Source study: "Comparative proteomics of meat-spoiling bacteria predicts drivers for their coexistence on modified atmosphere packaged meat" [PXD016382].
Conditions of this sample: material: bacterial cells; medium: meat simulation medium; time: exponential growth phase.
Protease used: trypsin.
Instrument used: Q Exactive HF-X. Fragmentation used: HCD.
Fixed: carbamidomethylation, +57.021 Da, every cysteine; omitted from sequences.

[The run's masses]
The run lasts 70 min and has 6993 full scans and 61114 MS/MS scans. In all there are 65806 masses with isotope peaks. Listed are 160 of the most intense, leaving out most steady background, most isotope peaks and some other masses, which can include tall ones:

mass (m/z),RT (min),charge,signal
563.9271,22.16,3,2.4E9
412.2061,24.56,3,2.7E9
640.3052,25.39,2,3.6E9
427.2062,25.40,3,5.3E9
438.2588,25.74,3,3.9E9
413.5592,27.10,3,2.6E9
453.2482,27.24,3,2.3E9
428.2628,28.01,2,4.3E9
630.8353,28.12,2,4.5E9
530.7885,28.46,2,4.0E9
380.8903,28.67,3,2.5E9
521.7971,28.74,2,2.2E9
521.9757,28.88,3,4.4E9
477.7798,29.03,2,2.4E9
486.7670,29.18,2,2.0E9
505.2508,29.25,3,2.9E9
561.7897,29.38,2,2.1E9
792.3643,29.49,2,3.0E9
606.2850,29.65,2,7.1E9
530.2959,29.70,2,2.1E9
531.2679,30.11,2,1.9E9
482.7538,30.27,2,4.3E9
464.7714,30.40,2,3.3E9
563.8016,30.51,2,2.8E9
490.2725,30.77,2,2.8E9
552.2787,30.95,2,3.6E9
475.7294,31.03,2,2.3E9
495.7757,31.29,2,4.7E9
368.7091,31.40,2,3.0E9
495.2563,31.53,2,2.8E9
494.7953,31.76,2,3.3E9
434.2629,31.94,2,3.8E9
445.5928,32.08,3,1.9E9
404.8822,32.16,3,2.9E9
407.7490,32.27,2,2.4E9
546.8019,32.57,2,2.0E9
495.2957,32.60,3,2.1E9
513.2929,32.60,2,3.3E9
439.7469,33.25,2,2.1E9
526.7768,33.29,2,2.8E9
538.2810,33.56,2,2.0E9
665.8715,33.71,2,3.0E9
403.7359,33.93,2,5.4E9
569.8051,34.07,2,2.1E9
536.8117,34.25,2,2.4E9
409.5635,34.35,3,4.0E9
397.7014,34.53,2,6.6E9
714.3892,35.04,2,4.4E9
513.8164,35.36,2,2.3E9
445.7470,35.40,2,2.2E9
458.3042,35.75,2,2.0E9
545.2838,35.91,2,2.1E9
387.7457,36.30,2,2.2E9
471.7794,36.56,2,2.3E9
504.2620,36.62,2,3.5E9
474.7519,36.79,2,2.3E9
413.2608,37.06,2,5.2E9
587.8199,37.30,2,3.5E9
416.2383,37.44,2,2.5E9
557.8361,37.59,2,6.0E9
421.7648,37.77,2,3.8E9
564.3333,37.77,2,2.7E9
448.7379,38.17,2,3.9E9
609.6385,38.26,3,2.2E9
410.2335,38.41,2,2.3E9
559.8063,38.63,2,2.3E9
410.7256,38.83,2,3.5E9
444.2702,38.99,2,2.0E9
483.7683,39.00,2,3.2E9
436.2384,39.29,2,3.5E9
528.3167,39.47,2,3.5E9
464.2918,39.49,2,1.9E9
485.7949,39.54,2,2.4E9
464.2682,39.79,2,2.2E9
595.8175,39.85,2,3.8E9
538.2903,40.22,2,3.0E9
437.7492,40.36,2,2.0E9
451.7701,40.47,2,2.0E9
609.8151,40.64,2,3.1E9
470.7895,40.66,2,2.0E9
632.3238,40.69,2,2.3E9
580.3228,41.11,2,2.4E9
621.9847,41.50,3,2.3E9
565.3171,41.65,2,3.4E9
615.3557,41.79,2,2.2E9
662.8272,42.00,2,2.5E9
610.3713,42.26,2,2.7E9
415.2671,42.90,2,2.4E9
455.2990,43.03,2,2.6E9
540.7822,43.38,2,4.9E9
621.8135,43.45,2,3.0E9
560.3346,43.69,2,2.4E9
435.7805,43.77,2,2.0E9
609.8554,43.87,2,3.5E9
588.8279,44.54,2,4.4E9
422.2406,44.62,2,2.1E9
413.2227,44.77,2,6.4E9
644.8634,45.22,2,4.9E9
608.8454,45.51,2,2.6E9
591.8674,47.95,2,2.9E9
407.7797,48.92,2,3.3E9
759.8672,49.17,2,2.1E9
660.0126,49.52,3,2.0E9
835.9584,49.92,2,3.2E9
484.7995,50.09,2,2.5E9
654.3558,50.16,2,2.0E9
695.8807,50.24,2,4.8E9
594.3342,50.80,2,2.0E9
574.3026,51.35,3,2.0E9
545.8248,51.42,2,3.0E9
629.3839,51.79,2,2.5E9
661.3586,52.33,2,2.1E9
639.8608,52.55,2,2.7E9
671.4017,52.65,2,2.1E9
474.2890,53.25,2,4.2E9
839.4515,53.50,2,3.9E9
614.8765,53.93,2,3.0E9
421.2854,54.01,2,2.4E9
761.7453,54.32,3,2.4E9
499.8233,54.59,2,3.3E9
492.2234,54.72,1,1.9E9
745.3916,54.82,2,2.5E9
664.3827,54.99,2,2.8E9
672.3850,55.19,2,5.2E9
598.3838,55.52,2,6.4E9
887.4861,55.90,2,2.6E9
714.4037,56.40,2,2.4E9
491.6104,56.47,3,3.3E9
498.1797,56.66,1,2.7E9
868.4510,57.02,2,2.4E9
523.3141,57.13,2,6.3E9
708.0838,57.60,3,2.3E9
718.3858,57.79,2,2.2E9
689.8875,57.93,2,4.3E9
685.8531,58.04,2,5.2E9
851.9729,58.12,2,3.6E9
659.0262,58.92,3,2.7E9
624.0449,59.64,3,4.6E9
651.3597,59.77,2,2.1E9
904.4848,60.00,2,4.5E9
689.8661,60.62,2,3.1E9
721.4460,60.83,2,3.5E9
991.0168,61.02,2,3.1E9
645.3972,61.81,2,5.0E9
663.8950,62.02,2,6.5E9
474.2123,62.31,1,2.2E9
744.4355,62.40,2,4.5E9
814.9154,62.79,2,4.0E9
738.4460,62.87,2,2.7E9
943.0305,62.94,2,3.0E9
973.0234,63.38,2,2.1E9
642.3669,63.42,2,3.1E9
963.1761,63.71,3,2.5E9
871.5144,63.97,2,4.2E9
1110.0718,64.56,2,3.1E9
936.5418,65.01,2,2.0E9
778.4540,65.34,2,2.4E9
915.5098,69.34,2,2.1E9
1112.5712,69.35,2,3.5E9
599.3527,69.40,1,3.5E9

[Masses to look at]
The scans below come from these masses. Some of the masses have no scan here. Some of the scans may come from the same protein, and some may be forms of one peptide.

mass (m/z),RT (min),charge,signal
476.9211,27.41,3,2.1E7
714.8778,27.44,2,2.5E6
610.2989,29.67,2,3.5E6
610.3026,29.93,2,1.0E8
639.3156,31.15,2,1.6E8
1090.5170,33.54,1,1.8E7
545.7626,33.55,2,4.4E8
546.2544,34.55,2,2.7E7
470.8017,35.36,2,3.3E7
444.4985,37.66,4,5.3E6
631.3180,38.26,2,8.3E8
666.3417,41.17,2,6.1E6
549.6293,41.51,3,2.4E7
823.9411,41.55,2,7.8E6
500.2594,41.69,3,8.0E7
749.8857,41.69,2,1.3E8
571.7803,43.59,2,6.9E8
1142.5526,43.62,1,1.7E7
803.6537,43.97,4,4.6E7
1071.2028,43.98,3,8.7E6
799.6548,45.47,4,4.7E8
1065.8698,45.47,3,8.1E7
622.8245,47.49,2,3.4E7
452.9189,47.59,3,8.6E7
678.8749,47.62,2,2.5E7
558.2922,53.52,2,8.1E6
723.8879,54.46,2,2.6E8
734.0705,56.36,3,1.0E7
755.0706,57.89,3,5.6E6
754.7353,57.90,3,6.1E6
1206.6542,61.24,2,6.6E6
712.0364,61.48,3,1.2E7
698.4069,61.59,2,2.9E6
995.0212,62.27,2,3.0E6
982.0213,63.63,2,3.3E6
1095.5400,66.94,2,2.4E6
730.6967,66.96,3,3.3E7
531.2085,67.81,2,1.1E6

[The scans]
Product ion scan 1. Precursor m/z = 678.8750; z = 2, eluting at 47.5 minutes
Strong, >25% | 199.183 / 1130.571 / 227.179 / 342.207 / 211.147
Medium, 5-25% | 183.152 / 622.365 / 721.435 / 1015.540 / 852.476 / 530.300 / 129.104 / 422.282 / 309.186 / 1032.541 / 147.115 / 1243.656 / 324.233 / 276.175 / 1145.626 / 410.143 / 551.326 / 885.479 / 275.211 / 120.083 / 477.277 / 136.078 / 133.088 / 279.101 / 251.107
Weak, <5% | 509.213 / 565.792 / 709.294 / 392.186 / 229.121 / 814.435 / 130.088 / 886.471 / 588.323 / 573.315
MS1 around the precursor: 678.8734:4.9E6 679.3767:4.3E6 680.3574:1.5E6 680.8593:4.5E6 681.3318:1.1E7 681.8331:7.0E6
Interpretation: IIDYMVAEFKK
Confidence in the match: 99%
Other possibilities: -
Source protein: Chaperone protein DnaK (dnaK, A0A7Z8G4H6)
Assignments: 120.083: immonium F; 129.104: y1-H2O; 130.088: y1-NH3; 136.078: immonium Y; 147.115: y1; 199.183: a2; 227.179: b2; 229.121: int ID; 251.107: int DY-CO; 275.211: y2; 276.175: int FK; 279.101: int DY; 342.207: b3; 392.186: int IDY; 410.143: int DYM; 422.282: y3; 509.213: int DYMV; 551.326: y4; 565.792: y9++; 622.365: y5; 721.435: y6; 852.476: y7; 1015.540: y8; 1130.571: y9; 1243.656: y10

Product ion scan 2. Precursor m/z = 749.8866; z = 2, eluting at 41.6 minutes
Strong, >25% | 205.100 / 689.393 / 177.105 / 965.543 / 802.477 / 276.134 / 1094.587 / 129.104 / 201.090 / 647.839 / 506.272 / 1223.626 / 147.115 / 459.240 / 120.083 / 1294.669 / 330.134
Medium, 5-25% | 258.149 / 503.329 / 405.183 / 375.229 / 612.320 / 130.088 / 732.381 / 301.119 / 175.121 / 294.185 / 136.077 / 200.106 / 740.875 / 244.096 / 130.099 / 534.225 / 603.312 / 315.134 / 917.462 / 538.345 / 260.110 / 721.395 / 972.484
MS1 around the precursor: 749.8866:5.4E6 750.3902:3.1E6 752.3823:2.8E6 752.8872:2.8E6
Interpretation: GFAEEYLGEKVEK
Confidence in the match: 99%
Other possibilities: -
Source protein: Chaperone protein DnaK (dnaK, A0A7Z8G4H6)
Assignments: 120.083: immonium F; 129.104: y1-H2O; 130.088: y1-NH3; 136.077: immonium Y; 147.115: y1; 177.105: a2; 201.090: int AE; 205.100: b2; 258.149: y2-H2O; 276.134: b3; 330.134: int AEE; 375.229: y3; 405.183: b4; 503.329: y4; 534.225: b5; 603.312: y10-H2O++; 612.320: y10++; 647.839: y11++; 689.393: y6; 740.875: prec-H2O++; 802.477: y7; 965.543: y8; 1094.587: y9; 1223.626: y10; 1294.669: y11

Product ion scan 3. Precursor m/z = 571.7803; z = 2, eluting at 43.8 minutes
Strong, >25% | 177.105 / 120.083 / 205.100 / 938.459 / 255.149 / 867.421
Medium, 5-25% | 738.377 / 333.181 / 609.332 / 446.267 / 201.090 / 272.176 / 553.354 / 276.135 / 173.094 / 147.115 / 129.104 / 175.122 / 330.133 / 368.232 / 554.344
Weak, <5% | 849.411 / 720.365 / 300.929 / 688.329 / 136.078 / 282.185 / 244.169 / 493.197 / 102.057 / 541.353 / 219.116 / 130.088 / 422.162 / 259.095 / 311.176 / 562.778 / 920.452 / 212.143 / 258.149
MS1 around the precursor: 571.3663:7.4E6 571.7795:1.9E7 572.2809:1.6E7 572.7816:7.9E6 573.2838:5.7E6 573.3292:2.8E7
Compared with scan 2, the neutral mass is about 356.21 Da lighter. Shared peaks include scan 2's b2, b3 and y1. Shifted by that mass: that scan's y6 to 333.181 (y3 here), y7 to 446.267 (y4 here), y8 to 609.332 (y5 here), y9 to 738.377 (y6 here), y10 to 867.421 (y7 here).
Interpretation: GFAEEYLGEK
Confidence in the match: 99%
Other possibilities: -
Source protein: Chaperone protein DnaK (dnaK, A0A7Z8G4H6)
Assignments: 102.057: immonium E; 120.083: immonium F; 129.104: y1-H2O; 130.088: y1-NH3; 136.078: immonium Y; 147.115: y1; 173.094: int AE-CO; 177.105: a2; 201.090: int AE; 205.100: b2; 219.116: int FA; 258.149: y2-H2O; 259.095: int EE; 276.135: b3; 330.133: int AEE; 333.181: y3; 422.162: int EEY; 446.267: y4; 493.197: int AEEY; 562.778: prec-H2O++; 609.332: y5; 720.365: y6-H2O; 738.377: y6; 849.411: y7-H2O; 867.421: y7; 920.452: y8-H2O; 938.459: y8

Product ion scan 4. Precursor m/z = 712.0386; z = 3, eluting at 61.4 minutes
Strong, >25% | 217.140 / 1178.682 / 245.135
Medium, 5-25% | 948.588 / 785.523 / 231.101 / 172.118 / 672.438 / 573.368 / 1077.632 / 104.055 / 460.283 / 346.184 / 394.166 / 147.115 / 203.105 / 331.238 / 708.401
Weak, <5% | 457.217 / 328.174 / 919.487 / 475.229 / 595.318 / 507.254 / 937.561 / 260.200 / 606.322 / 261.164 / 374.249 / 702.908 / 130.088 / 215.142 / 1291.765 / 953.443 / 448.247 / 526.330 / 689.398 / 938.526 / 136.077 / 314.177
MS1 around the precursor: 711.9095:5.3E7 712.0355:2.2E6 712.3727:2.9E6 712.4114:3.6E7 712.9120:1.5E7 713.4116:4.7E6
Interpretation: EEVDLRNDVDQLLFSVDK
Confidence in the match: 60%
Other possibilities: -
Source protein: Chaperone protein DnaK (dnaK, A0A7Z8G4H6), if the peptide is right
Assignments: 130.088: y1-NH3; 147.115: y1; 231.101: a2; 346.184: y6-NH3++; 448.247: y4; 595.318: y5; 708.401: y6; 953.443: b8-H2O

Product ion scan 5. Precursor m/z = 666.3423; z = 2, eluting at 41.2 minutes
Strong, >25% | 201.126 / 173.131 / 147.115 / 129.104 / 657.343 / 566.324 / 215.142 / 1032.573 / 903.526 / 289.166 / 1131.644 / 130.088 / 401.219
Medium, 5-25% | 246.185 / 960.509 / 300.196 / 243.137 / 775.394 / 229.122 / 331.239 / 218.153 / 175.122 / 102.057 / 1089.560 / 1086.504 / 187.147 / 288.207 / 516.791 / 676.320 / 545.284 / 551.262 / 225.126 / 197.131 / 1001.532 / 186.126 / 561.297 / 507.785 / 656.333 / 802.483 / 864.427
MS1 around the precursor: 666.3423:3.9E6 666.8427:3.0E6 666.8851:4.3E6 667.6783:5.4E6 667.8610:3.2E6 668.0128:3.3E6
Interpretation: ELEGKVDADEVK
Confidence in the match: 90%
Other possibilities: -
Source protein: Chaperone protein DnaK (dnaK, A0A7Z8G4H6)
Assignments: 102.057: a1; 129.104: y1-H2O; 130.088: y1-NH3; 147.115: y1; 215.142: a2; 225.126: b2-H2O; 243.137: b2; 246.185: y2; 545.284: y10++; 561.297: y5; 657.343: prec-H2O++; 676.320: y6; 775.394: y7; 960.509: y9; 1086.504: b10; 1089.560: y10

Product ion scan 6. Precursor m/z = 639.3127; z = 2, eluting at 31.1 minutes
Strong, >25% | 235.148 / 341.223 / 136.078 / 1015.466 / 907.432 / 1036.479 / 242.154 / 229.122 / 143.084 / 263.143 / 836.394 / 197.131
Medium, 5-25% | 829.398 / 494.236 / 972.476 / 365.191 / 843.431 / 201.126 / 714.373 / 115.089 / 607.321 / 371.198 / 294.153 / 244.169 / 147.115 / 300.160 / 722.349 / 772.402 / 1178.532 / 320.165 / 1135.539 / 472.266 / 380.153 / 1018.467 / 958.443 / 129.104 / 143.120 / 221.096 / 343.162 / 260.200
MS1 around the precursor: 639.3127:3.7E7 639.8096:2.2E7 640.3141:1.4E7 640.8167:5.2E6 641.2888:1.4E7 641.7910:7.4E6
Interpretation: AAVEANDIEAM[Oxidation]K
Confidence in the match: 50%
Other possibilities: AAVEANDLEAM[Oxidation]K 50%
Source protein: Chaperone protein DnaK (dnaK, A0A7Z8G4H6)
Assignments for the first candidate: 115.089: a2; 129.104: y1-H2O; 143.084: b2; 147.115: y1; 242.154: b3; 294.153: y2; 300.160: int AVE; 365.191: y3; 371.198: b4; 494.236: y4; 607.321: y5; 722.349: y6; 836.394: y7; 843.431: y8-CH4SO; 907.432: y8; 972.476: y9-CH4SO; 1018.467: y9-H2O; 1036.479: y9; 1135.539: y10
Probably mixed in: VYGEDGGQMPPK (2+), giving 244.169: y2; 263.143: b2; 320.165: b3; 341.223: y3; 472.266: y4; 714.373: y7; 829.398: y8; 958.443: y9; 1015.466: y10; 1178.532: y11

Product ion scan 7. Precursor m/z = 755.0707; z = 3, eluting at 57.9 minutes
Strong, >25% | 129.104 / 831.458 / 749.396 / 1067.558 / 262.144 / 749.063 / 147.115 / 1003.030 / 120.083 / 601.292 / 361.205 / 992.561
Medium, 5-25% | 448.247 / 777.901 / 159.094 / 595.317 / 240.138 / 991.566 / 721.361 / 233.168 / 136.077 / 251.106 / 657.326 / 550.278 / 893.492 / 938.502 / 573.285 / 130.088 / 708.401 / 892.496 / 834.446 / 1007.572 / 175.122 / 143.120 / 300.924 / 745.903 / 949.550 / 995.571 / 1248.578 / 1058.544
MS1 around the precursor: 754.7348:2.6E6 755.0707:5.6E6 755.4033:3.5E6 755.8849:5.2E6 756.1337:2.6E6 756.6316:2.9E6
Interpretation: KEEVDLRNDVDQLLFSVDK as its M+1 isotope
Confidence in the match: 99%
Other possibilities: -
Source protein: Chaperone protein DnaK (dnaK, A0A7Z8G4H6)
Assignments: 120.083: immonium F; 129.104: y1-H2O; 130.088: y1-NH3; 147.115: y1; 240.138: b2-H2O; 262.144: y2; 448.247: y4; 550.278: b9++; 595.317: y5; 601.292: b5; 657.326: b11++; 708.401: y6; 721.361: b12++; 749.063: prec-NH3+++; 749.396: prec-NH3+++ iso1; 777.901: b13++; 831.458: y14++; 834.446: b14++; 938.502: y16++; 949.550: y8; 1003.030: y17++; 1058.544: b18++; 1067.558: y18++

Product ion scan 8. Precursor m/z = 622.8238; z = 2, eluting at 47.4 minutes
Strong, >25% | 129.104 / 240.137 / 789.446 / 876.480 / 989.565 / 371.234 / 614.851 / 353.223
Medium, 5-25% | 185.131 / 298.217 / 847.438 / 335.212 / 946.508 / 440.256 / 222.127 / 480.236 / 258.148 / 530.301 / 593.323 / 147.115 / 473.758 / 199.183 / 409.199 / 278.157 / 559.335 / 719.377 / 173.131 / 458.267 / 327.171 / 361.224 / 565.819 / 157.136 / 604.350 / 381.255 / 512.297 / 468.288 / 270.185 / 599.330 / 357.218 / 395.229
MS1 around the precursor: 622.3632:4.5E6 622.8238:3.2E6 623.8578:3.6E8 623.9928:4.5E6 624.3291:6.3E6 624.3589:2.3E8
Interpretation: IIDYM[Oxidation]VAEFK
Confidence in the match: 60%
Other possibilities: -
Source protein: Chaperone protein DnaK (dnaK, A0A7Z8G4H6), if the peptide is right
Assignments: 147.115: y1; 199.183: a2; 593.323: y5

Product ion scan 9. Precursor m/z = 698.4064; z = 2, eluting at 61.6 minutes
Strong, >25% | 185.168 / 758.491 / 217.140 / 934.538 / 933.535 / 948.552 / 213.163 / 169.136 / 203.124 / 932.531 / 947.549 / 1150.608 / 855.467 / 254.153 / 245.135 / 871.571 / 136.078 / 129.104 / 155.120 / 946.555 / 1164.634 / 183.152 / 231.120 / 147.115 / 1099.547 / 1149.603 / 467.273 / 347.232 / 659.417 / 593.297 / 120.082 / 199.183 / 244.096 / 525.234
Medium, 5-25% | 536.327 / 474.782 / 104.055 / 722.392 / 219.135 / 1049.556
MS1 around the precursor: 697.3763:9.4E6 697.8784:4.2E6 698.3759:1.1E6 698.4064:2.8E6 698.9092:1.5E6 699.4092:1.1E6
Interpretation: D[Dehydrated]ALNEIVQALTVK
Confidence in the match: 60%
Other possibilities: DALNE[Dehydrated]IVQALTVK 25%
Source protein: Chaperone protein DnaK (dnaK, A0A7Z8G4H6)
Assignments for the first candidate: 129.104: y1-H2O; 147.115: y1; 254.153: a3; 347.232: y3; 525.234: b5; 659.417: y6; 758.491: y7; 871.571: y8; 1049.556: b10; 1150.608: b11

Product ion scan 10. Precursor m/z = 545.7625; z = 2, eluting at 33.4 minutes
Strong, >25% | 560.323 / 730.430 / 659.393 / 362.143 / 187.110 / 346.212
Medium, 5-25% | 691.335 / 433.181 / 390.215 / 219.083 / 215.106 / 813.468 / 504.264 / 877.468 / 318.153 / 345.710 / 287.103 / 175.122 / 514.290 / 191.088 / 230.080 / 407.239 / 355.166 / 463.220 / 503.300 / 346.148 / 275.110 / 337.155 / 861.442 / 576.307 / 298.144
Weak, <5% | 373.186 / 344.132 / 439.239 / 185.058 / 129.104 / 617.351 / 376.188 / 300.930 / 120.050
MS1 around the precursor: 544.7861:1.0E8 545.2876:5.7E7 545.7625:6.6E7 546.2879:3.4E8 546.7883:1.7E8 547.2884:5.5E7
Interpretation: DNGIDLSNDK
Confidence in the match: 90%
Other possibilities: -
Source protein: Chaperone protein DnaK (dnaK, A0A7Z8G4H6)
Assignments: 129.104: y1-H2O; 230.080: b2; 287.103: b3; 376.188: y3; 463.220: y4; 576.307: y5; 691.335: y6; 861.442: y8
Probably mixed in: DVM[Oxidation]AVGISQR (2+), giving 175.122: y1; 215.106: b2; 362.143: b3; 390.215: y3; 433.181: b4; 503.300: y4; 560.323: y5; 659.393: y6; 730.430: y7; 877.468: y8

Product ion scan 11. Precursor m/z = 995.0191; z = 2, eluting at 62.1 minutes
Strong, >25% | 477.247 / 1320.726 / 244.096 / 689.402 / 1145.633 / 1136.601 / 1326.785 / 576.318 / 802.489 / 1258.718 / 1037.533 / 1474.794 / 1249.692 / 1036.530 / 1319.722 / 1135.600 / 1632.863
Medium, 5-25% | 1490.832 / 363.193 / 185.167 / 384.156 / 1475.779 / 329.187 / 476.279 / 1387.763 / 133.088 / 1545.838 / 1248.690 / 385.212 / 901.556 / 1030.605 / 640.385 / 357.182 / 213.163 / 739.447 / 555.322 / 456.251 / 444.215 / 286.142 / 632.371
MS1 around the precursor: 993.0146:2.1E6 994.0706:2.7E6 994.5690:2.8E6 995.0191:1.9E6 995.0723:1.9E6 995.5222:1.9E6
Interpretation: DAGLSASEIDEVILVGGSTR
Confidence in the match: 90%
Other possibilities: -
Source protein: Chaperone protein DnaK (dnaK, A0A7Z8G4H6)
Assignments: 185.167: int VI-CO; 213.163: int VI; 244.096: b3; 329.187: a4; 357.182: b4; 444.215: b5; 477.247: y5; 576.318: y6; 689.402: y7; 802.489: y8; 901.556: y9; 1030.605: y10; 1145.633: y11; 1258.718: y12; 1387.763: y13; 1474.794: y14; 1545.838: y15; 1632.863: y16

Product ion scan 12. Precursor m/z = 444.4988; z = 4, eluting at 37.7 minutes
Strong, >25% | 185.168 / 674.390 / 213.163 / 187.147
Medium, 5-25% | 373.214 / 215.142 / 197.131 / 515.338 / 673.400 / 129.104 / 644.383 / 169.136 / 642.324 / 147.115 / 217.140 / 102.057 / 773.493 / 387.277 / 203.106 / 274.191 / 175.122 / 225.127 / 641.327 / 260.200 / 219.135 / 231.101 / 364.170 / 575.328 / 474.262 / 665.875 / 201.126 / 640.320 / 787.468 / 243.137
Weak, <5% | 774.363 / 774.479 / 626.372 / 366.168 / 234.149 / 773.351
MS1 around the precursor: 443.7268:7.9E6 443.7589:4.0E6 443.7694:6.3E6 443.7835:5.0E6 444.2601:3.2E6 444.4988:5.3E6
Interpretation: TLTELEGKVDADEVKK
Confidence in the match: 60%
Other possibilities: -
Source protein: Chaperone protein DnaK (dnaK, A0A7Z8G4H6), if the peptide is right
Assignments: 147.115: y1; 187.147: a2; 197.131: b2-H2O; 215.142: b2; 665.875: y12++

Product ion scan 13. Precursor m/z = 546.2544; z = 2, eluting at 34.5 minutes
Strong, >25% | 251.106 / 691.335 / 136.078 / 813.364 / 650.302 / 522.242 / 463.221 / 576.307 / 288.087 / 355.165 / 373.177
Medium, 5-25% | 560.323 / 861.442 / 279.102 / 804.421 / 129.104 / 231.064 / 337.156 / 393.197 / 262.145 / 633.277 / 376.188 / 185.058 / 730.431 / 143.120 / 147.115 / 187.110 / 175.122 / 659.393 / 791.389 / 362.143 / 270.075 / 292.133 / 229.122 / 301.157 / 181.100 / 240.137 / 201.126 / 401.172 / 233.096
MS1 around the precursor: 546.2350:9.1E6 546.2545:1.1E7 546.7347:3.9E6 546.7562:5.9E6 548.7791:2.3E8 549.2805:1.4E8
Relative to scan 10, this peptide measures about 0.98 Da heavier. The peaks in common include scan 10's y3, y4, y5, y6 and y8. Moved by the same mass: scan 10's b2 to 231.064, b3 to 288.087.
Interpretation: DN[Deamidated]GIDLSNDK
Confidence in the match: 98%
Other possibilities: -
Source protein: Chaperone protein DnaK (dnaK, A0A7Z8G4H6)
Assignments: 129.104: y1-H2O; 147.115: y1; 231.064: b2; 262.145: y2; 270.075: b3-H2O; 288.087: b3; 373.177: a4; 376.188: y3; 401.172: b4; 463.221: y4; 576.307: y5; 691.335: y6; 804.421: y7; 861.442: y8

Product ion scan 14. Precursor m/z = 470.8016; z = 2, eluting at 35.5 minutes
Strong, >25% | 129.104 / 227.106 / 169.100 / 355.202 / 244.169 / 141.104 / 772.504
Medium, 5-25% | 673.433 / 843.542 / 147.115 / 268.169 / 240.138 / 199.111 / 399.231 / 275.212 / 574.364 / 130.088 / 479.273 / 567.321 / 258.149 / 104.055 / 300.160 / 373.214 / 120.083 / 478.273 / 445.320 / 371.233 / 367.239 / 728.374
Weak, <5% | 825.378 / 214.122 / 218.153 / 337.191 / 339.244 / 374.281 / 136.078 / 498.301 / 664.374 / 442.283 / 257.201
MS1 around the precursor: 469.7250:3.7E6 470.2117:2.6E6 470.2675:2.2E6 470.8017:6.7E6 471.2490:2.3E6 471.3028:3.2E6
Interpretation: PAVVEAVKK
Confidence in the match: 99%
Other possibilities: -
Source protein: Chaperone protein DnaK (dnaK, A0A7Z8G4H6)
Assignments: 129.104: y1-H2O; 130.088: y1-NH3; 141.104: a2; 147.115: y1; 169.100: b2; 257.201: y2-H2O; 268.169: b3; 275.212: y2; 300.160: int VEA; 339.244: a4; 367.239: b4; 374.281: y3; 399.231: int AVVE; 445.320: y4; 478.273: b5-H2O; 567.321: b6; 574.364: y5; 673.433: y6; 772.504: y7; 843.542: y8

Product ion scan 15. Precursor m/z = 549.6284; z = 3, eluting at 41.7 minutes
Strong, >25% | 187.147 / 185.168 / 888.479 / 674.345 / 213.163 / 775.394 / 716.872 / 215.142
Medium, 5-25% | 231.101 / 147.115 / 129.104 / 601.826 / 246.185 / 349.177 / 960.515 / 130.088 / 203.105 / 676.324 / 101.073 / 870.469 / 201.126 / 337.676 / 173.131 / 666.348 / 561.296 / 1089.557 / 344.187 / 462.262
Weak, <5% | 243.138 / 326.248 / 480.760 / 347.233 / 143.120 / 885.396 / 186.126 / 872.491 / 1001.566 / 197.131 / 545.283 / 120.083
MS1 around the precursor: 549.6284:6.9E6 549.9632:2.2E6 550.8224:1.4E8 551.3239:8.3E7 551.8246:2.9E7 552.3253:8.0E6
Relative to scan 5, the neutral mass is about 315.19 Da heavier. Shared peaks include that scan's y1, y2, y5, y6, y7, y9, y10 and y10++.
Interpretation: TLTELEGKVDADEVK
Confidence in the match: 99%
Other possibilities: -
Source protein: Chaperone protein DnaK (dnaK, A0A7Z8G4H6)
Assignments: 129.104: y1-H2O; 130.088: y1-NH3; 147.115: y1; 186.126: int GK; 187.147: a2; 197.131: b2-H2O; 203.105: int TE-CO; 215.142: b2; 231.101: int TE; 243.138: int EL; 246.185: y2; 344.187: int LTE; 480.760: y9++; 545.283: y10++; 561.296: y5; 601.826: y11++; 666.348: y12++; 676.324: y6; 716.872: y13++; 775.394: y7; 872.491: b8; 960.515: y9; 1089.557: y10

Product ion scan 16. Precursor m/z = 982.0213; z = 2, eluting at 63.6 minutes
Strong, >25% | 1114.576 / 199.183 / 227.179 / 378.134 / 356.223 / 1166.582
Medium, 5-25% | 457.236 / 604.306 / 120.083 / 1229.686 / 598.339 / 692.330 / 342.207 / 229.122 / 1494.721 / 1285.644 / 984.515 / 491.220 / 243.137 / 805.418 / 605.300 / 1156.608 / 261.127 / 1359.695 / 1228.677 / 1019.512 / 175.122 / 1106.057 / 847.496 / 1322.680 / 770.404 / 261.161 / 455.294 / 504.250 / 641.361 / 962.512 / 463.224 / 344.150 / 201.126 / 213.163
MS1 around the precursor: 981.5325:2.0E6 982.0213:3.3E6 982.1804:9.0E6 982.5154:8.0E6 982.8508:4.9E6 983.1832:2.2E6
Interpretation: ILELGDGVFDVLSTAGDNK
Confidence in the match: 99%
Other possibilities: -
Source protein: Chaperone protein DnaK (dnaK, A0A7Z8G4H6)
Assignments: 120.083: immonium F; 199.183: a2; 201.126: int LS; 213.163: int VL; 227.179: b2; 243.137: int LE; 261.161: y2; 356.223: b3; 504.250: y5; 605.300: y6; 641.361: b6; 692.330: y7; 805.418: y8; 1019.512: y10; 1166.582: y11; 1322.680: y13; 1494.721: y15

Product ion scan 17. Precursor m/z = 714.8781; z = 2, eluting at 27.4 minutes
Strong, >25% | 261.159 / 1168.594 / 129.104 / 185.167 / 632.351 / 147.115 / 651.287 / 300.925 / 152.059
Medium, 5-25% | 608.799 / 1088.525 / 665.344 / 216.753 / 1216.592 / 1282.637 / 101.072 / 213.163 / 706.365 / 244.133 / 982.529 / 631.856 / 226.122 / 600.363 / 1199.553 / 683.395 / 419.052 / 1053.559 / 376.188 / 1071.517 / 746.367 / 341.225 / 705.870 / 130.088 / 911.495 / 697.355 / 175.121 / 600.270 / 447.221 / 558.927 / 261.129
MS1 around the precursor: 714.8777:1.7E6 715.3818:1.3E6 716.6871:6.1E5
Interpretation: VLQGERPMAADNK
Confidence in the match: 99%
Other possibilities: -
Source protein: Chaperone protein DnaK (dnaK, A0A7Z8G4H6)
Assignments: 101.072: immonium Q; 129.104: y1-H2O; 130.088: y1-NH3; 147.115: y1; 185.167: a2; 213.163: b2; 244.133: y2-NH3; 261.159: y2; 341.225: b3; 376.188: y3; 447.221: y4; 608.799: y11++; 665.344: y12++; 683.395: b6; 705.870: prec-H2O++; 706.365: prec-NH3++; 746.367: y7; 911.495: b8; 982.529: b9; 1053.559: b10; 1088.525: y10; 1168.594: b11; 1199.553: y11-NH3; 1216.592: y11; 1282.637: b12

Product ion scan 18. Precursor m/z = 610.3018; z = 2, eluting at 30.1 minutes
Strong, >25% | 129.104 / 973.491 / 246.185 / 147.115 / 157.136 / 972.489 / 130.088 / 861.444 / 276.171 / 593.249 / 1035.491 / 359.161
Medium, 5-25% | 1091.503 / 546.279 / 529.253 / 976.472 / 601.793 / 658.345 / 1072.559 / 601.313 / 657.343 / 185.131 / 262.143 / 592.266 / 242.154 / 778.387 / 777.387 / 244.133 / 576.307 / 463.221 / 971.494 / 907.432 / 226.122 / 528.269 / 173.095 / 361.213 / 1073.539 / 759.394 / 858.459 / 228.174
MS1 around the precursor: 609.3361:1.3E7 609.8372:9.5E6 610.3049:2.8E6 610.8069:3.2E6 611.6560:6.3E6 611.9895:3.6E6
Relative to scan 13, this peptide measures about 128.09 Da heavier. The peaks in common include scan 13's y1, y2, y4, y5 and y8. Shifted by that mass: that scan's b2 to 359.161 (b3 here).
Interpretation: KDN[Deamidated]GIDLSNDK
Confidence in the match: 99%
Other possibilities: -
Source protein: Chaperone protein DnaK (dnaK, A0A7Z8G4H6)
Assignments: 129.104: y1-H2O; 130.088: y1-NH3; 147.115: y1; 226.122: b2-H2O; 244.133: b2; 262.143: y2; 359.161: b3; 463.221: y4; 576.307: y5; 601.793: prec-NH3++; 861.444: y8; 976.472: y9; 1091.503: y10

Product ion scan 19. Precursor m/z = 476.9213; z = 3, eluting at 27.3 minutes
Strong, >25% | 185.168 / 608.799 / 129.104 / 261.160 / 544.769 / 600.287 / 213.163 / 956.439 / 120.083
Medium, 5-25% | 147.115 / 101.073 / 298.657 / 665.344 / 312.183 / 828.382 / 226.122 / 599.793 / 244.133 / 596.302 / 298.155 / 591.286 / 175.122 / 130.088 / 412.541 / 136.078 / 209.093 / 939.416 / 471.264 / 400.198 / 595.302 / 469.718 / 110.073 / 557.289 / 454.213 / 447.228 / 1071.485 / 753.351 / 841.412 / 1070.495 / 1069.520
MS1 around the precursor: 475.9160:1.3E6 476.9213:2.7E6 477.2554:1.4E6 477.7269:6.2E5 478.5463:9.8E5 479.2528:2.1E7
The same neutral mass as scan 17, at another charge and at about the same time. Recurring here: that scan's b2, y1, y2, y4, y11++ and y12++.
Interpretation: VLQGERPMAADNK
Confidence in the match: 99%
Other possibilities: -
Source protein: Chaperone protein DnaK (dnaK, A0A7Z8G4H6)
Assignments: 101.073: immonium Q; 129.104: y1-H2O; 130.088: y1-NH3; 147.115: y1; 185.168: a2; 213.163: b2; 244.133: y2-NH3; 261.160: y2; 447.228: y4; 544.769: y10++; 599.793: y11-H2O++; 600.287: y11-NH3++; 608.799: y11++; 665.344: y12++

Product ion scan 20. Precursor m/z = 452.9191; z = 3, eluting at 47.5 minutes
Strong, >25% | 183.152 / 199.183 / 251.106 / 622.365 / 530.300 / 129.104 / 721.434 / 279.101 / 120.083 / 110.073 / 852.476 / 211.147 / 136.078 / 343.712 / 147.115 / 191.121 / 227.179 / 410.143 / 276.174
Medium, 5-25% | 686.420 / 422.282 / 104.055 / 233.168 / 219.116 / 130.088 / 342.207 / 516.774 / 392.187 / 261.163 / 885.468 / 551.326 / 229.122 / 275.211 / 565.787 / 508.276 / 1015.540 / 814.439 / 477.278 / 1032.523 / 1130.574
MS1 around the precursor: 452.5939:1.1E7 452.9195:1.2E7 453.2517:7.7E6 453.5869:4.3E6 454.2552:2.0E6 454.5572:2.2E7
Same neutral mass as scan 1, in a different charge state and at about the same time. Shared peaks include that scan's y3, y4, y5, y6, y7, y8, y9 and y9++.
Interpretation: IIDYMVAEFKK
Confidence in the match: 99%
Other possibilities: -
Source protein: Chaperone protein DnaK (dnaK, A0A7Z8G4H6)
Assignments: 104.055: immonium M; 120.083: immonium F; 129.104: y1-H2O; 130.088: y1-NH3; 136.078: immonium Y; 147.115: y1; 199.183: a2; 227.179: b2; 229.122: int ID; 251.106: int DY-CO; 275.211: y2; 276.174: int FK; 279.101: int DY; 342.207: b3; 392.187: int IDY; 410.143: int DYM; 422.282: y3; 508.276: y8++; 551.326: y4; 565.787: y9++; 622.365: y5; 721.434: y6; 852.476: y7; 1015.540: y8; 1130.574: y9

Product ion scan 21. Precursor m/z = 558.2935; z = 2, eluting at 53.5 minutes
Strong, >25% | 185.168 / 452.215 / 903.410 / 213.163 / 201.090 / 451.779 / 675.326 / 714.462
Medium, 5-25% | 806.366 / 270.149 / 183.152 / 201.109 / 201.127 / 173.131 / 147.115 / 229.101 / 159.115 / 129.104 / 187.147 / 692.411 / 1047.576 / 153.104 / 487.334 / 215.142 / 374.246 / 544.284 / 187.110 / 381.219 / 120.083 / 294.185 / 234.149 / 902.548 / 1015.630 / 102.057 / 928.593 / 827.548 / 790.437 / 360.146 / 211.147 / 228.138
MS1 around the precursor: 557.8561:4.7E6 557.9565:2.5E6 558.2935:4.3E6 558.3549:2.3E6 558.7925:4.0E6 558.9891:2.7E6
Interpretation: VIPMMYFSK
Confidence in the match: 99%
Other possibilities: -
Source protein: AzlD domain-containing protein (CKN69_04705, A0A2R8A3N2)
Assignments: 120.083: immonium F; 129.104: y1-H2O; 147.115: y1; 183.152: int IP-CO; 185.168: a2; 211.147: int IP; 213.163: b2; 234.149: y2; 360.146: int PMM; 381.219: y3; 452.215: y7++; 544.284: y4; 675.326: y5; 806.366: y6

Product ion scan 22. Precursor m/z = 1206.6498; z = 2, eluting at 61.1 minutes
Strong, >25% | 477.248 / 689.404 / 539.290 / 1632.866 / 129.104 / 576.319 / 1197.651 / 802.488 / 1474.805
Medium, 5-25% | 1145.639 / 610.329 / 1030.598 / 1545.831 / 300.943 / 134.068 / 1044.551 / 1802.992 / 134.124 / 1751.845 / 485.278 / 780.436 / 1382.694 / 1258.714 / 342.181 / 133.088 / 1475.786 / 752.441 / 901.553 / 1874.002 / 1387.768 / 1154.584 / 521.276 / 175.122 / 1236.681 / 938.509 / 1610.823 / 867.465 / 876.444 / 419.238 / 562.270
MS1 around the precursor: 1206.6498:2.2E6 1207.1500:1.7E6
Compared with scan 11, the neutral mass is about 423.26 Da heavier. Shared peaks include that scan's y9, y10, y11, y12, y13, y14, y15 and y16. Moved by the same mass: scan 11's b4 to 780.436 (b8 here), b5 to 867.465 (b9 here).
Interpretation: [Gln->pyro-Glu]-QALKDAGLSASEIDEVILVGGSTR
Confidence in the match: 99%
Other possibilities: -
Source protein: Chaperone protein DnaK (dnaK, A0A7Z8G4H6)
Assignments: 175.122: y1; 477.248: y5; 521.276: b5-H2O; 539.290: b5; 576.319: y6; 610.329: b6; 689.404: y7; 752.441: a8; 780.436: b8; 802.488: y8; 867.465: b9; 901.553: y9; 938.509: b10; 1030.598: y10; 1145.639: y11; 1154.584: b12; 1197.651: prec-H2O++; 1258.714: y12; 1382.694: b14; 1387.768: y13; 1474.805: y14; 1545.831: y15; 1610.823: b16; 1632.866: y16; 1802.992: y18; 1874.002: y19

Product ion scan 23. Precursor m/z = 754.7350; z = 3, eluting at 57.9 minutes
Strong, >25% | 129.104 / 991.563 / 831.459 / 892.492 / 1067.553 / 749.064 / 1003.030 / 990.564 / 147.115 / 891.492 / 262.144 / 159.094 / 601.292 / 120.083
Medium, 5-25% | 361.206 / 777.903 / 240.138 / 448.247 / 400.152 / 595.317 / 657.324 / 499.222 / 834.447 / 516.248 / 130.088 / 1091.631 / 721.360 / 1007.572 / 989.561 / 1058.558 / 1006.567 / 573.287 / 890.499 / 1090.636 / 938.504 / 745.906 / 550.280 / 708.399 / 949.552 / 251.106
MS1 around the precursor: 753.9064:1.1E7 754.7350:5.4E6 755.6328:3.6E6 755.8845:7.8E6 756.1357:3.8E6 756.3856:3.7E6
Interpretation: KEEVDLRNDVDQLLFSVDK
Confidence in the match: 99%
Other possibilities: -
Source protein: Chaperone protein DnaK (dnaK, A0A7Z8G4H6)
Assignments: 120.083: immonium F; 129.104: y1-H2O; 130.088: y1-NH3; 147.115: y1; 240.138: b2-H2O; 262.144: y2; 448.247: y4; 550.280: b9++; 595.317: y5; 601.292: b5; 657.324: b11++; 708.399: y6; 721.360: b12++; 749.064: prec-NH3+++; 777.903: b13++; 831.459: y14++; 834.447: b14++; 938.504: y16++; 949.552: y8; 1003.030: y17++; 1067.553: y18++

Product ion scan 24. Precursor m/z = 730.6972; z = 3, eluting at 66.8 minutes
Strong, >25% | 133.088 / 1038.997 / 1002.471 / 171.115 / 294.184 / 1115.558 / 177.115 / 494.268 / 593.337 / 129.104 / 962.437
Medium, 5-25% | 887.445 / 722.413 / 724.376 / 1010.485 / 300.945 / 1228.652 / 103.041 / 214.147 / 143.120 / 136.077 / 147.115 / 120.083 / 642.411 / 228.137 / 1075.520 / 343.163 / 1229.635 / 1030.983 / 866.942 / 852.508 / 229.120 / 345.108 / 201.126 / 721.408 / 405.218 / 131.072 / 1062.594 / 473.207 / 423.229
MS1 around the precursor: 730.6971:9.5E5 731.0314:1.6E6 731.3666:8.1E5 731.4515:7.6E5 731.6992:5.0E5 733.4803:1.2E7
Interpretation: LGGDDFDNKIIDYMVAEFK
Confidence in the match: 99%
Other possibilities: -
Source protein: Chaperone protein DnaK (dnaK, A0A7Z8G4H6)
Assignments: 120.083: immonium F; 129.104: y1-H2O; 136.077: immonium Y; 143.120: a2; 147.115: y1; 171.115: b2; 201.126: int ID-CO; 228.137: b3; 229.120: int ID; 294.184: y2; 343.163: b4; 345.108: int GGDD; 405.218: y3-H2O; 423.229: y3; 473.207: b9-NH3++; 494.268: y4; 593.337: y5; 724.376: y6; 866.942: y14++; 887.445: y7; 962.437: b9; 1002.471: y8; 1010.485: y17++; 1038.997: y18++; 1075.520: b10; 1115.558: y9; 1228.652: y10

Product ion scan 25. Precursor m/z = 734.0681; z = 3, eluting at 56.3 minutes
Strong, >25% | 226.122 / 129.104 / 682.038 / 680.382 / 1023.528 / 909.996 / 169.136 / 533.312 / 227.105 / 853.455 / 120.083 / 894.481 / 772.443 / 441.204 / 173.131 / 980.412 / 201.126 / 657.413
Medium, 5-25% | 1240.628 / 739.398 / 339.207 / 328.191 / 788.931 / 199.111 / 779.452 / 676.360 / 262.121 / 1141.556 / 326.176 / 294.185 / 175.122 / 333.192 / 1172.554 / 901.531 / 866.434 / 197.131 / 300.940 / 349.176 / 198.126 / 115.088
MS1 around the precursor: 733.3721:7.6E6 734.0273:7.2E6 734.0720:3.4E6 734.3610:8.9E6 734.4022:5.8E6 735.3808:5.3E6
Interpretation: GVPQIEVSFDIDKN[Deamidated]GIVNVR
Confidence in the match: 90%
Other possibilities: -
Source protein: Chaperone protein DnaK (dnaK, A0A7Z8G4H6)
Assignments: 120.083: immonium F; 129.104: a2; 175.122: y1; 339.207: int PQI; 657.413: y6; 682.038: y18+++; 739.398: y13++; 772.443: y7; 788.931: y14++; 853.455: y15++; 909.996: y16++

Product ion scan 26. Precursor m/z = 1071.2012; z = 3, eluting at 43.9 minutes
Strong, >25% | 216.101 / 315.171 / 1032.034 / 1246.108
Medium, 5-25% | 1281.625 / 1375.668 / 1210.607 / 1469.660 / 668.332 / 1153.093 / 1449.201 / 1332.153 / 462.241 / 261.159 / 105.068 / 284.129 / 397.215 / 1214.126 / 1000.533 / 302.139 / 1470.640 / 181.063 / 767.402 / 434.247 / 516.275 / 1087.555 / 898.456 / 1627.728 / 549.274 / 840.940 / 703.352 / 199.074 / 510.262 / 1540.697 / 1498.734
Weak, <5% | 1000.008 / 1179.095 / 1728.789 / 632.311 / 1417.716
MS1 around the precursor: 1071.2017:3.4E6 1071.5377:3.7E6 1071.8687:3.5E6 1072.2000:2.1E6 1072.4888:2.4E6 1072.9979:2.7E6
Interpretation: SQVFSTAADNQPAVDVHVLQGERPM[Oxidation]AADNK
Confidence in the match: 90%
Other possibilities: -
Source protein: Chaperone protein DnaK (dnaK, A0A7Z8G4H6)
Assignments: 199.074: b2-NH3; 216.101: b2; 261.159: y2; 315.171: b3; 434.247: a4; 462.241: b4; 549.274: b5; 632.311: b6-H2O; 703.352: b7-H2O; 840.940: y15++; 898.456: y16++; 1032.034: y19++; 1087.555: y20-NH3++; 1153.093: y21++; 1210.607: y22++; 1214.126: y23-CH4SO++; 1246.108: y23++; 1281.625: y24++; 1332.153: y25++; 1375.668: y26++; 1449.201: y27++; 1498.734: y28++
Probably mixed in: DVSITSAGGTDENEVGTSFEK (2+), giving 302.139: b3; 510.262: y4; 516.275: b5; 668.332: y6; 767.402: y7; 1469.660: y14; 1540.697: y15; 1627.728: y16; 1728.789: y17

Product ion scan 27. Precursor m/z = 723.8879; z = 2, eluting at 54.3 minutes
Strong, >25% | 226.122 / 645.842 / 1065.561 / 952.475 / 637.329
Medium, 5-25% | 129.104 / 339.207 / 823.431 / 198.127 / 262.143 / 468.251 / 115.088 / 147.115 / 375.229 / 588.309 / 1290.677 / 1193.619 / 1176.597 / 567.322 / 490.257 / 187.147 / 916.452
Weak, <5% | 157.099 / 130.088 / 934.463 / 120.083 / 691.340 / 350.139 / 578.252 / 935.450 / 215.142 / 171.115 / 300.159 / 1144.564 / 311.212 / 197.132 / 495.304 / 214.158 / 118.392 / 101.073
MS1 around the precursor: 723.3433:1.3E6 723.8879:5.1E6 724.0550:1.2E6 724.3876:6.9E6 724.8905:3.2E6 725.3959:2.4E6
Interpretation: GVPQIEVSFDIDK
Confidence in the match: 99%
Other possibilities: -
Source protein: Chaperone protein DnaK (dnaK, A0A7Z8G4H6)
Assignments: 101.073: immonium Q; 120.083: immonium F; 129.104: a2; 130.088: y1-NH3; 147.115: y1; 157.099: b2; 197.132: int VP; 198.127: int PQ-CO; 226.122: int PQ; 262.143: y2; 339.207: int PQI; 350.139: int SFD; 375.229: y3; 468.251: int PQIE; 490.257: y4; 495.304: b5; 567.322: int PQIEV; 588.309: y10-H2O++; 637.329: y5; 645.842: y11++; 823.431: y7; 934.463: y8-H2O; 935.450: y8-NH3; 952.475: y8; 1065.561: y9; 1176.597: y10-NH3; 1193.619: y10; 1290.677: y11

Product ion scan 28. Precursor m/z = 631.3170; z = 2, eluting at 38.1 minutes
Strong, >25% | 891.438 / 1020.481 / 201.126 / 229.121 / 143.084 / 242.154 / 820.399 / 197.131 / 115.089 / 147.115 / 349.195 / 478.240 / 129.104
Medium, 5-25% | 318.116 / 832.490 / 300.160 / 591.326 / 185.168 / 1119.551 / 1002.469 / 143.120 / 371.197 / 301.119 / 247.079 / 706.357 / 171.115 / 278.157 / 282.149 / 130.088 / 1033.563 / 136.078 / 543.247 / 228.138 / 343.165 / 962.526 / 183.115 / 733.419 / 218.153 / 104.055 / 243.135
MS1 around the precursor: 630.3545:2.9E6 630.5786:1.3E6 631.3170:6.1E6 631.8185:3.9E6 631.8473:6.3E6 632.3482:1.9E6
Interpretation: AAVEANDIEAMK
Confidence in the match: 50%
Other possibilities: AAVEANDLEAMK 50%
Source protein: Chaperone protein DnaK (dnaK, A0A7Z8G4H6)
Assignments for the first candidate: 104.055: immonium M; 115.089: a2; 129.104: y1-H2O; 130.088: y1-NH3; 143.084: b2; 143.120: int AV-CO; 147.115: y1; 171.115: int AV; 201.126: int VE-CO; 229.121: int VE; 242.154: b3; 243.135: int IE; 278.157: y2; 282.149: int AVE-H2O; 300.160: int AVE; 301.119: int AND; 343.165: int NDI; 349.195: y3; 371.197: b4; 478.240: y4; 591.326: y5; 706.357: y6; 820.399: y7; 891.438: y8; 1002.469: y9-H2O; 1020.481: y9; 1119.551: y10

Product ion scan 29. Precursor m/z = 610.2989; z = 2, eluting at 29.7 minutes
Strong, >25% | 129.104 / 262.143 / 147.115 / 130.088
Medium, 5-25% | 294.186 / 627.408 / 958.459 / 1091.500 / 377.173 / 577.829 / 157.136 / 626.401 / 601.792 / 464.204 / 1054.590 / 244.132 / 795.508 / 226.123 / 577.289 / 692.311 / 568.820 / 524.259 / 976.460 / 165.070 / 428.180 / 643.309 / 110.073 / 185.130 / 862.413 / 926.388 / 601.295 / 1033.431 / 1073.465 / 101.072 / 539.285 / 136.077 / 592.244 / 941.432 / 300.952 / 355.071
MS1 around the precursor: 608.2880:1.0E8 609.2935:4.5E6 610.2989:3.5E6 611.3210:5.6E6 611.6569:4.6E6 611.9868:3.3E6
Same precursor as scan 18 and at about the same time. A modification may sit on another residue here, which would move the fragments between the two sites. Recurring here: that scan's b2, y1, y2, y9 and y10.
Interpretation: KDNGIDLSN[Deamidated]DK
Confidence in the match: 99%
Other possibilities: -
Source protein: Chaperone protein DnaK (dnaK, A0A7Z8G4H6)
Assignments: 129.104: y1-H2O; 130.088: y1-NH3; 147.115: y1; 226.123: b2-H2O; 244.132: b2; 262.143: y2; 377.173: y3; 464.204: y4; 577.289: y5; 601.295: prec-H2O++; 601.792: prec-NH3++; 643.309: b6; 692.311: y6; 862.413: y8; 941.432: b9-NH3; 958.459: b9; 976.460: y9; 1073.465: b10; 1091.500: y10

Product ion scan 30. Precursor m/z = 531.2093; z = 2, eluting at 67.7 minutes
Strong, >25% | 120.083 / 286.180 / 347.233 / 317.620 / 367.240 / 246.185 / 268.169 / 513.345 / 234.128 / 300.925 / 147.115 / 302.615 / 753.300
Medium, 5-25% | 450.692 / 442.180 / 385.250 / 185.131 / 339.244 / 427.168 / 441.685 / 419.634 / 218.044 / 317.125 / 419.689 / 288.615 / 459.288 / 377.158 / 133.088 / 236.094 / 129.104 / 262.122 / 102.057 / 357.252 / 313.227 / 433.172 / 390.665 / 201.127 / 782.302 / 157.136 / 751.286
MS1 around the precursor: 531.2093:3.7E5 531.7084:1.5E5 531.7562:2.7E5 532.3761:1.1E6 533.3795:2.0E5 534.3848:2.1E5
Interpretation: no confident match

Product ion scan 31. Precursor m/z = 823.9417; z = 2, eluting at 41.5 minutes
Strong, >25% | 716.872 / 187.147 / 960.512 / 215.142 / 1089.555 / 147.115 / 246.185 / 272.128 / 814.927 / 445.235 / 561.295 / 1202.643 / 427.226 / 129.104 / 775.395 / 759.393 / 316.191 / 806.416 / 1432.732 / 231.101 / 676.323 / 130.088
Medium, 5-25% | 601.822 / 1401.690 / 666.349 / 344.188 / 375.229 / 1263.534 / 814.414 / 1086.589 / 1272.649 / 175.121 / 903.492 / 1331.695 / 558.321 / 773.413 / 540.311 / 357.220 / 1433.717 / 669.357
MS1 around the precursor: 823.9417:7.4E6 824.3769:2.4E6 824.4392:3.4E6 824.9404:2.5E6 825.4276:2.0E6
Same neutral mass as scan 15, in a different charge state and at about the same time. Recurring here: that scan's y5, y6, y7, y9, y10, y11++, y12++ and y13++.
Interpretation: TLTELEGKVDADEVK
Confidence in the match: 99%
Other possibilities: -
Source protein: Chaperone protein DnaK (dnaK, A0A7Z8G4H6)
Assignments: 129.104: y1-H2O; 130.088: y1-NH3; 147.115: y1; 187.147: a2; 215.142: b2; 231.101: int TE; 246.185: y2; 316.191: b3; 344.188: int LTE; 357.220: y3-H2O; 375.229: y3; 427.226: b4-H2O; 445.235: b4; 540.311: b5-H2O; 558.321: b5; 561.295: y5; 601.822: y11++; 666.349: y12++; 669.357: b6-H2O; 676.323: y6; 716.872: y13++; 773.413: y14++; 775.395: y7; 814.927: prec-H2O++; 903.492: y8; 960.512: y9; 1086.589: b10; 1089.555: y10; 1202.643: y11; 1272.649: b12; 1331.695: y12; 1401.690: b13; 1432.732: y13

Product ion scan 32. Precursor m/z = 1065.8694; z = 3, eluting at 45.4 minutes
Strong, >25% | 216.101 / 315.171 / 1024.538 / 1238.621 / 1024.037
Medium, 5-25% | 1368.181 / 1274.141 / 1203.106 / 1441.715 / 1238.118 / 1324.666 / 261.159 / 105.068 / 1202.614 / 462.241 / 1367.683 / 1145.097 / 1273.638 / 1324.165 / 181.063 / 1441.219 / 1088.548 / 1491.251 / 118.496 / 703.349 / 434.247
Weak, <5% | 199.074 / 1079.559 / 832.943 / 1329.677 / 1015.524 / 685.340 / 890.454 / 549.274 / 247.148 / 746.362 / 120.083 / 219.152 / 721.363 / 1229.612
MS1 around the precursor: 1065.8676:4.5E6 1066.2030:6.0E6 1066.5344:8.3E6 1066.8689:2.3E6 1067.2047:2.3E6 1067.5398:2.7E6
Relative to scan 26, this peptide measures about 16.00 Da lighter. The peaks in common include that scan's b2, b3, b4, b5 and y2. Shifted by that mass, divided by the ion's charge: scan 26's y15++ to 832.943, y16++ to 890.454, y19++ to 1024.037, y21++ to 1145.097, y22++ to 1202.614.
Interpretation: SQVFSTAADNQPAVDVHVLQGERPMAADNK
Confidence in the match: 90%
Other possibilities: -
Source protein: Chaperone protein DnaK (dnaK, A0A7Z8G4H6)
Assignments: 120.083: immonium F; 199.074: b2-NH3; 216.101: b2; 219.152: int VF-CO; 247.148: int VF; 261.159: y2; 315.171: b3; 434.247: a4; 462.241: b4; 549.274: b5; 703.349: b7-H2O; 721.363: b7; 746.362: y7; 832.943: y15++; 890.454: y16++; 1015.524: y19-NH3++; 1024.037: y19++; 1024.538: y19++ iso1; 1079.559: y20-NH3++; 1145.097: y21++; 1202.614: y22++; 1203.106: y22++ iso1; 1229.612: y23-NH3++; 1238.118: y23++; 1238.621: y23++ iso1; 1273.638: y24++; 1274.141: b24++; 1324.165: y25++; 1324.666: y25++ iso1; 1329.677: y12; 1367.683: y26++; 1368.181: y26++ iso1; 1441.219: y27++; 1441.715: y27++ iso1

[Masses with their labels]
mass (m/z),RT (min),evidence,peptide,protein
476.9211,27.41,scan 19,VLQGERPMAADNK,dnaK
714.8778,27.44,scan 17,VLQGERPMAADNK,dnaK
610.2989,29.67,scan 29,KDNGIDLSN[Deamidated]DK,dnaK
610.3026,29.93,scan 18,KDN[Deamidated]GIDLSNDK,dnaK
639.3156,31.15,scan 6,AAVEANDIEAM[Oxidation]K (I or L uncertain),dnaK
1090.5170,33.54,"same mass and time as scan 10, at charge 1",DNGIDLSNDK,dnaK
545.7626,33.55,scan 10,DNGIDLSNDK,dnaK
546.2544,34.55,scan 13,DN[Deamidated]GIDLSNDK,dnaK
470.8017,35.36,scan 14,PAVVEAVKK,dnaK
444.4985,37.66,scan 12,TLTELEGKVDADEVKK (uncertain),"dnaK, if the peptide is right"
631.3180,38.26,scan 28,AAVEANDIEAMK (I or L uncertain),dnaK
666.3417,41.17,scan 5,ELEGKVDADEVK,dnaK
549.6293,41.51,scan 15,TLTELEGKVDADEVK,dnaK
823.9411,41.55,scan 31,TLTELEGKVDADEVK,dnaK
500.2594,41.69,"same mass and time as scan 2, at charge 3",GFAEEYLGEKVEK,dnaK
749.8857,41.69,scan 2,GFAEEYLGEKVEK,dnaK
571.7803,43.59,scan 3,GFAEEYLGEK,dnaK
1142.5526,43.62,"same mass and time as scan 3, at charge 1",GFAEEYLGEK,dnaK
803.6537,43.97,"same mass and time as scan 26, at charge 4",SQVFSTAADNQPAVDVHVLQGERPM[Oxidation]AADNK,dnaK
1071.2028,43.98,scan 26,SQVFSTAADNQPAVDVHVLQGERPM[Oxidation]AADNK,dnaK
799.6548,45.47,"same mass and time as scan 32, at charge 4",SQVFSTAADNQPAVDVHVLQGERPMAADNK,dnaK
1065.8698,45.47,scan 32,SQVFSTAADNQPAVDVHVLQGERPMAADNK,dnaK
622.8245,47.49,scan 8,IIDYM[Oxidation]VAEFK (uncertain),"dnaK, if the peptide is right"
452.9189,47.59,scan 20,IIDYMVAEFKK,dnaK
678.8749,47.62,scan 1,IIDYMVAEFKK,dnaK
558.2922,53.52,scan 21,VIPMMYFSK,AzlD domain-containing protein (A0A2R8A3N2)
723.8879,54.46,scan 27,GVPQIEVSFDIDK,dnaK
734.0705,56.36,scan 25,GVPQIEVSFDIDKN[Deamidated]GIVNVR,dnaK
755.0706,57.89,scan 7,KEEVDLRNDVDQLLFSVDK as its M+1 isotope,dnaK
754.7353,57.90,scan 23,KEEVDLRNDVDQLLFSVDK,dnaK
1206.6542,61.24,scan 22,[Gln->pyro-Glu]-QALKDAGLSASEIDEVILVGGSTR,dnaK
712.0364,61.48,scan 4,EEVDLRNDVDQLLFSVDK (uncertain),"dnaK, if the peptide is right"
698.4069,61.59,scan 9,D[Dehydrated]ALNEIVQALTVK (site uncertain),dnaK
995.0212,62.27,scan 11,DAGLSASEIDEVILVGGSTR,dnaK
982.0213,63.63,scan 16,ILELGDGVFDVLSTAGDNK,dnaK
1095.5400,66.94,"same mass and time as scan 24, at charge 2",LGGDDFDNKIIDYMVAEFK,dnaK
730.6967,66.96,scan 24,LGGDDFDNKIIDYMVAEFK,dnaK
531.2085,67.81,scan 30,unlabelled,-

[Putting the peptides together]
- Scans 1, 2, 3, 5, 6, 7, 9, 10, 11, 13, 14, 15, 16, 17, 18, 19, 20, 22, 23, 24, 25, 26, 27, 28, 29, 31 and 32: 19 peptides of Chaperone protein DnaK (dnaK, A0A7Z8G4H6). These scans cover residues 100-112, 179-227, 293-316, 318-326, 394-423, 439-458, 501-534, 545-556 and 560-572 of its 608 residues. Scans 4, 8 and 12 may belong here too.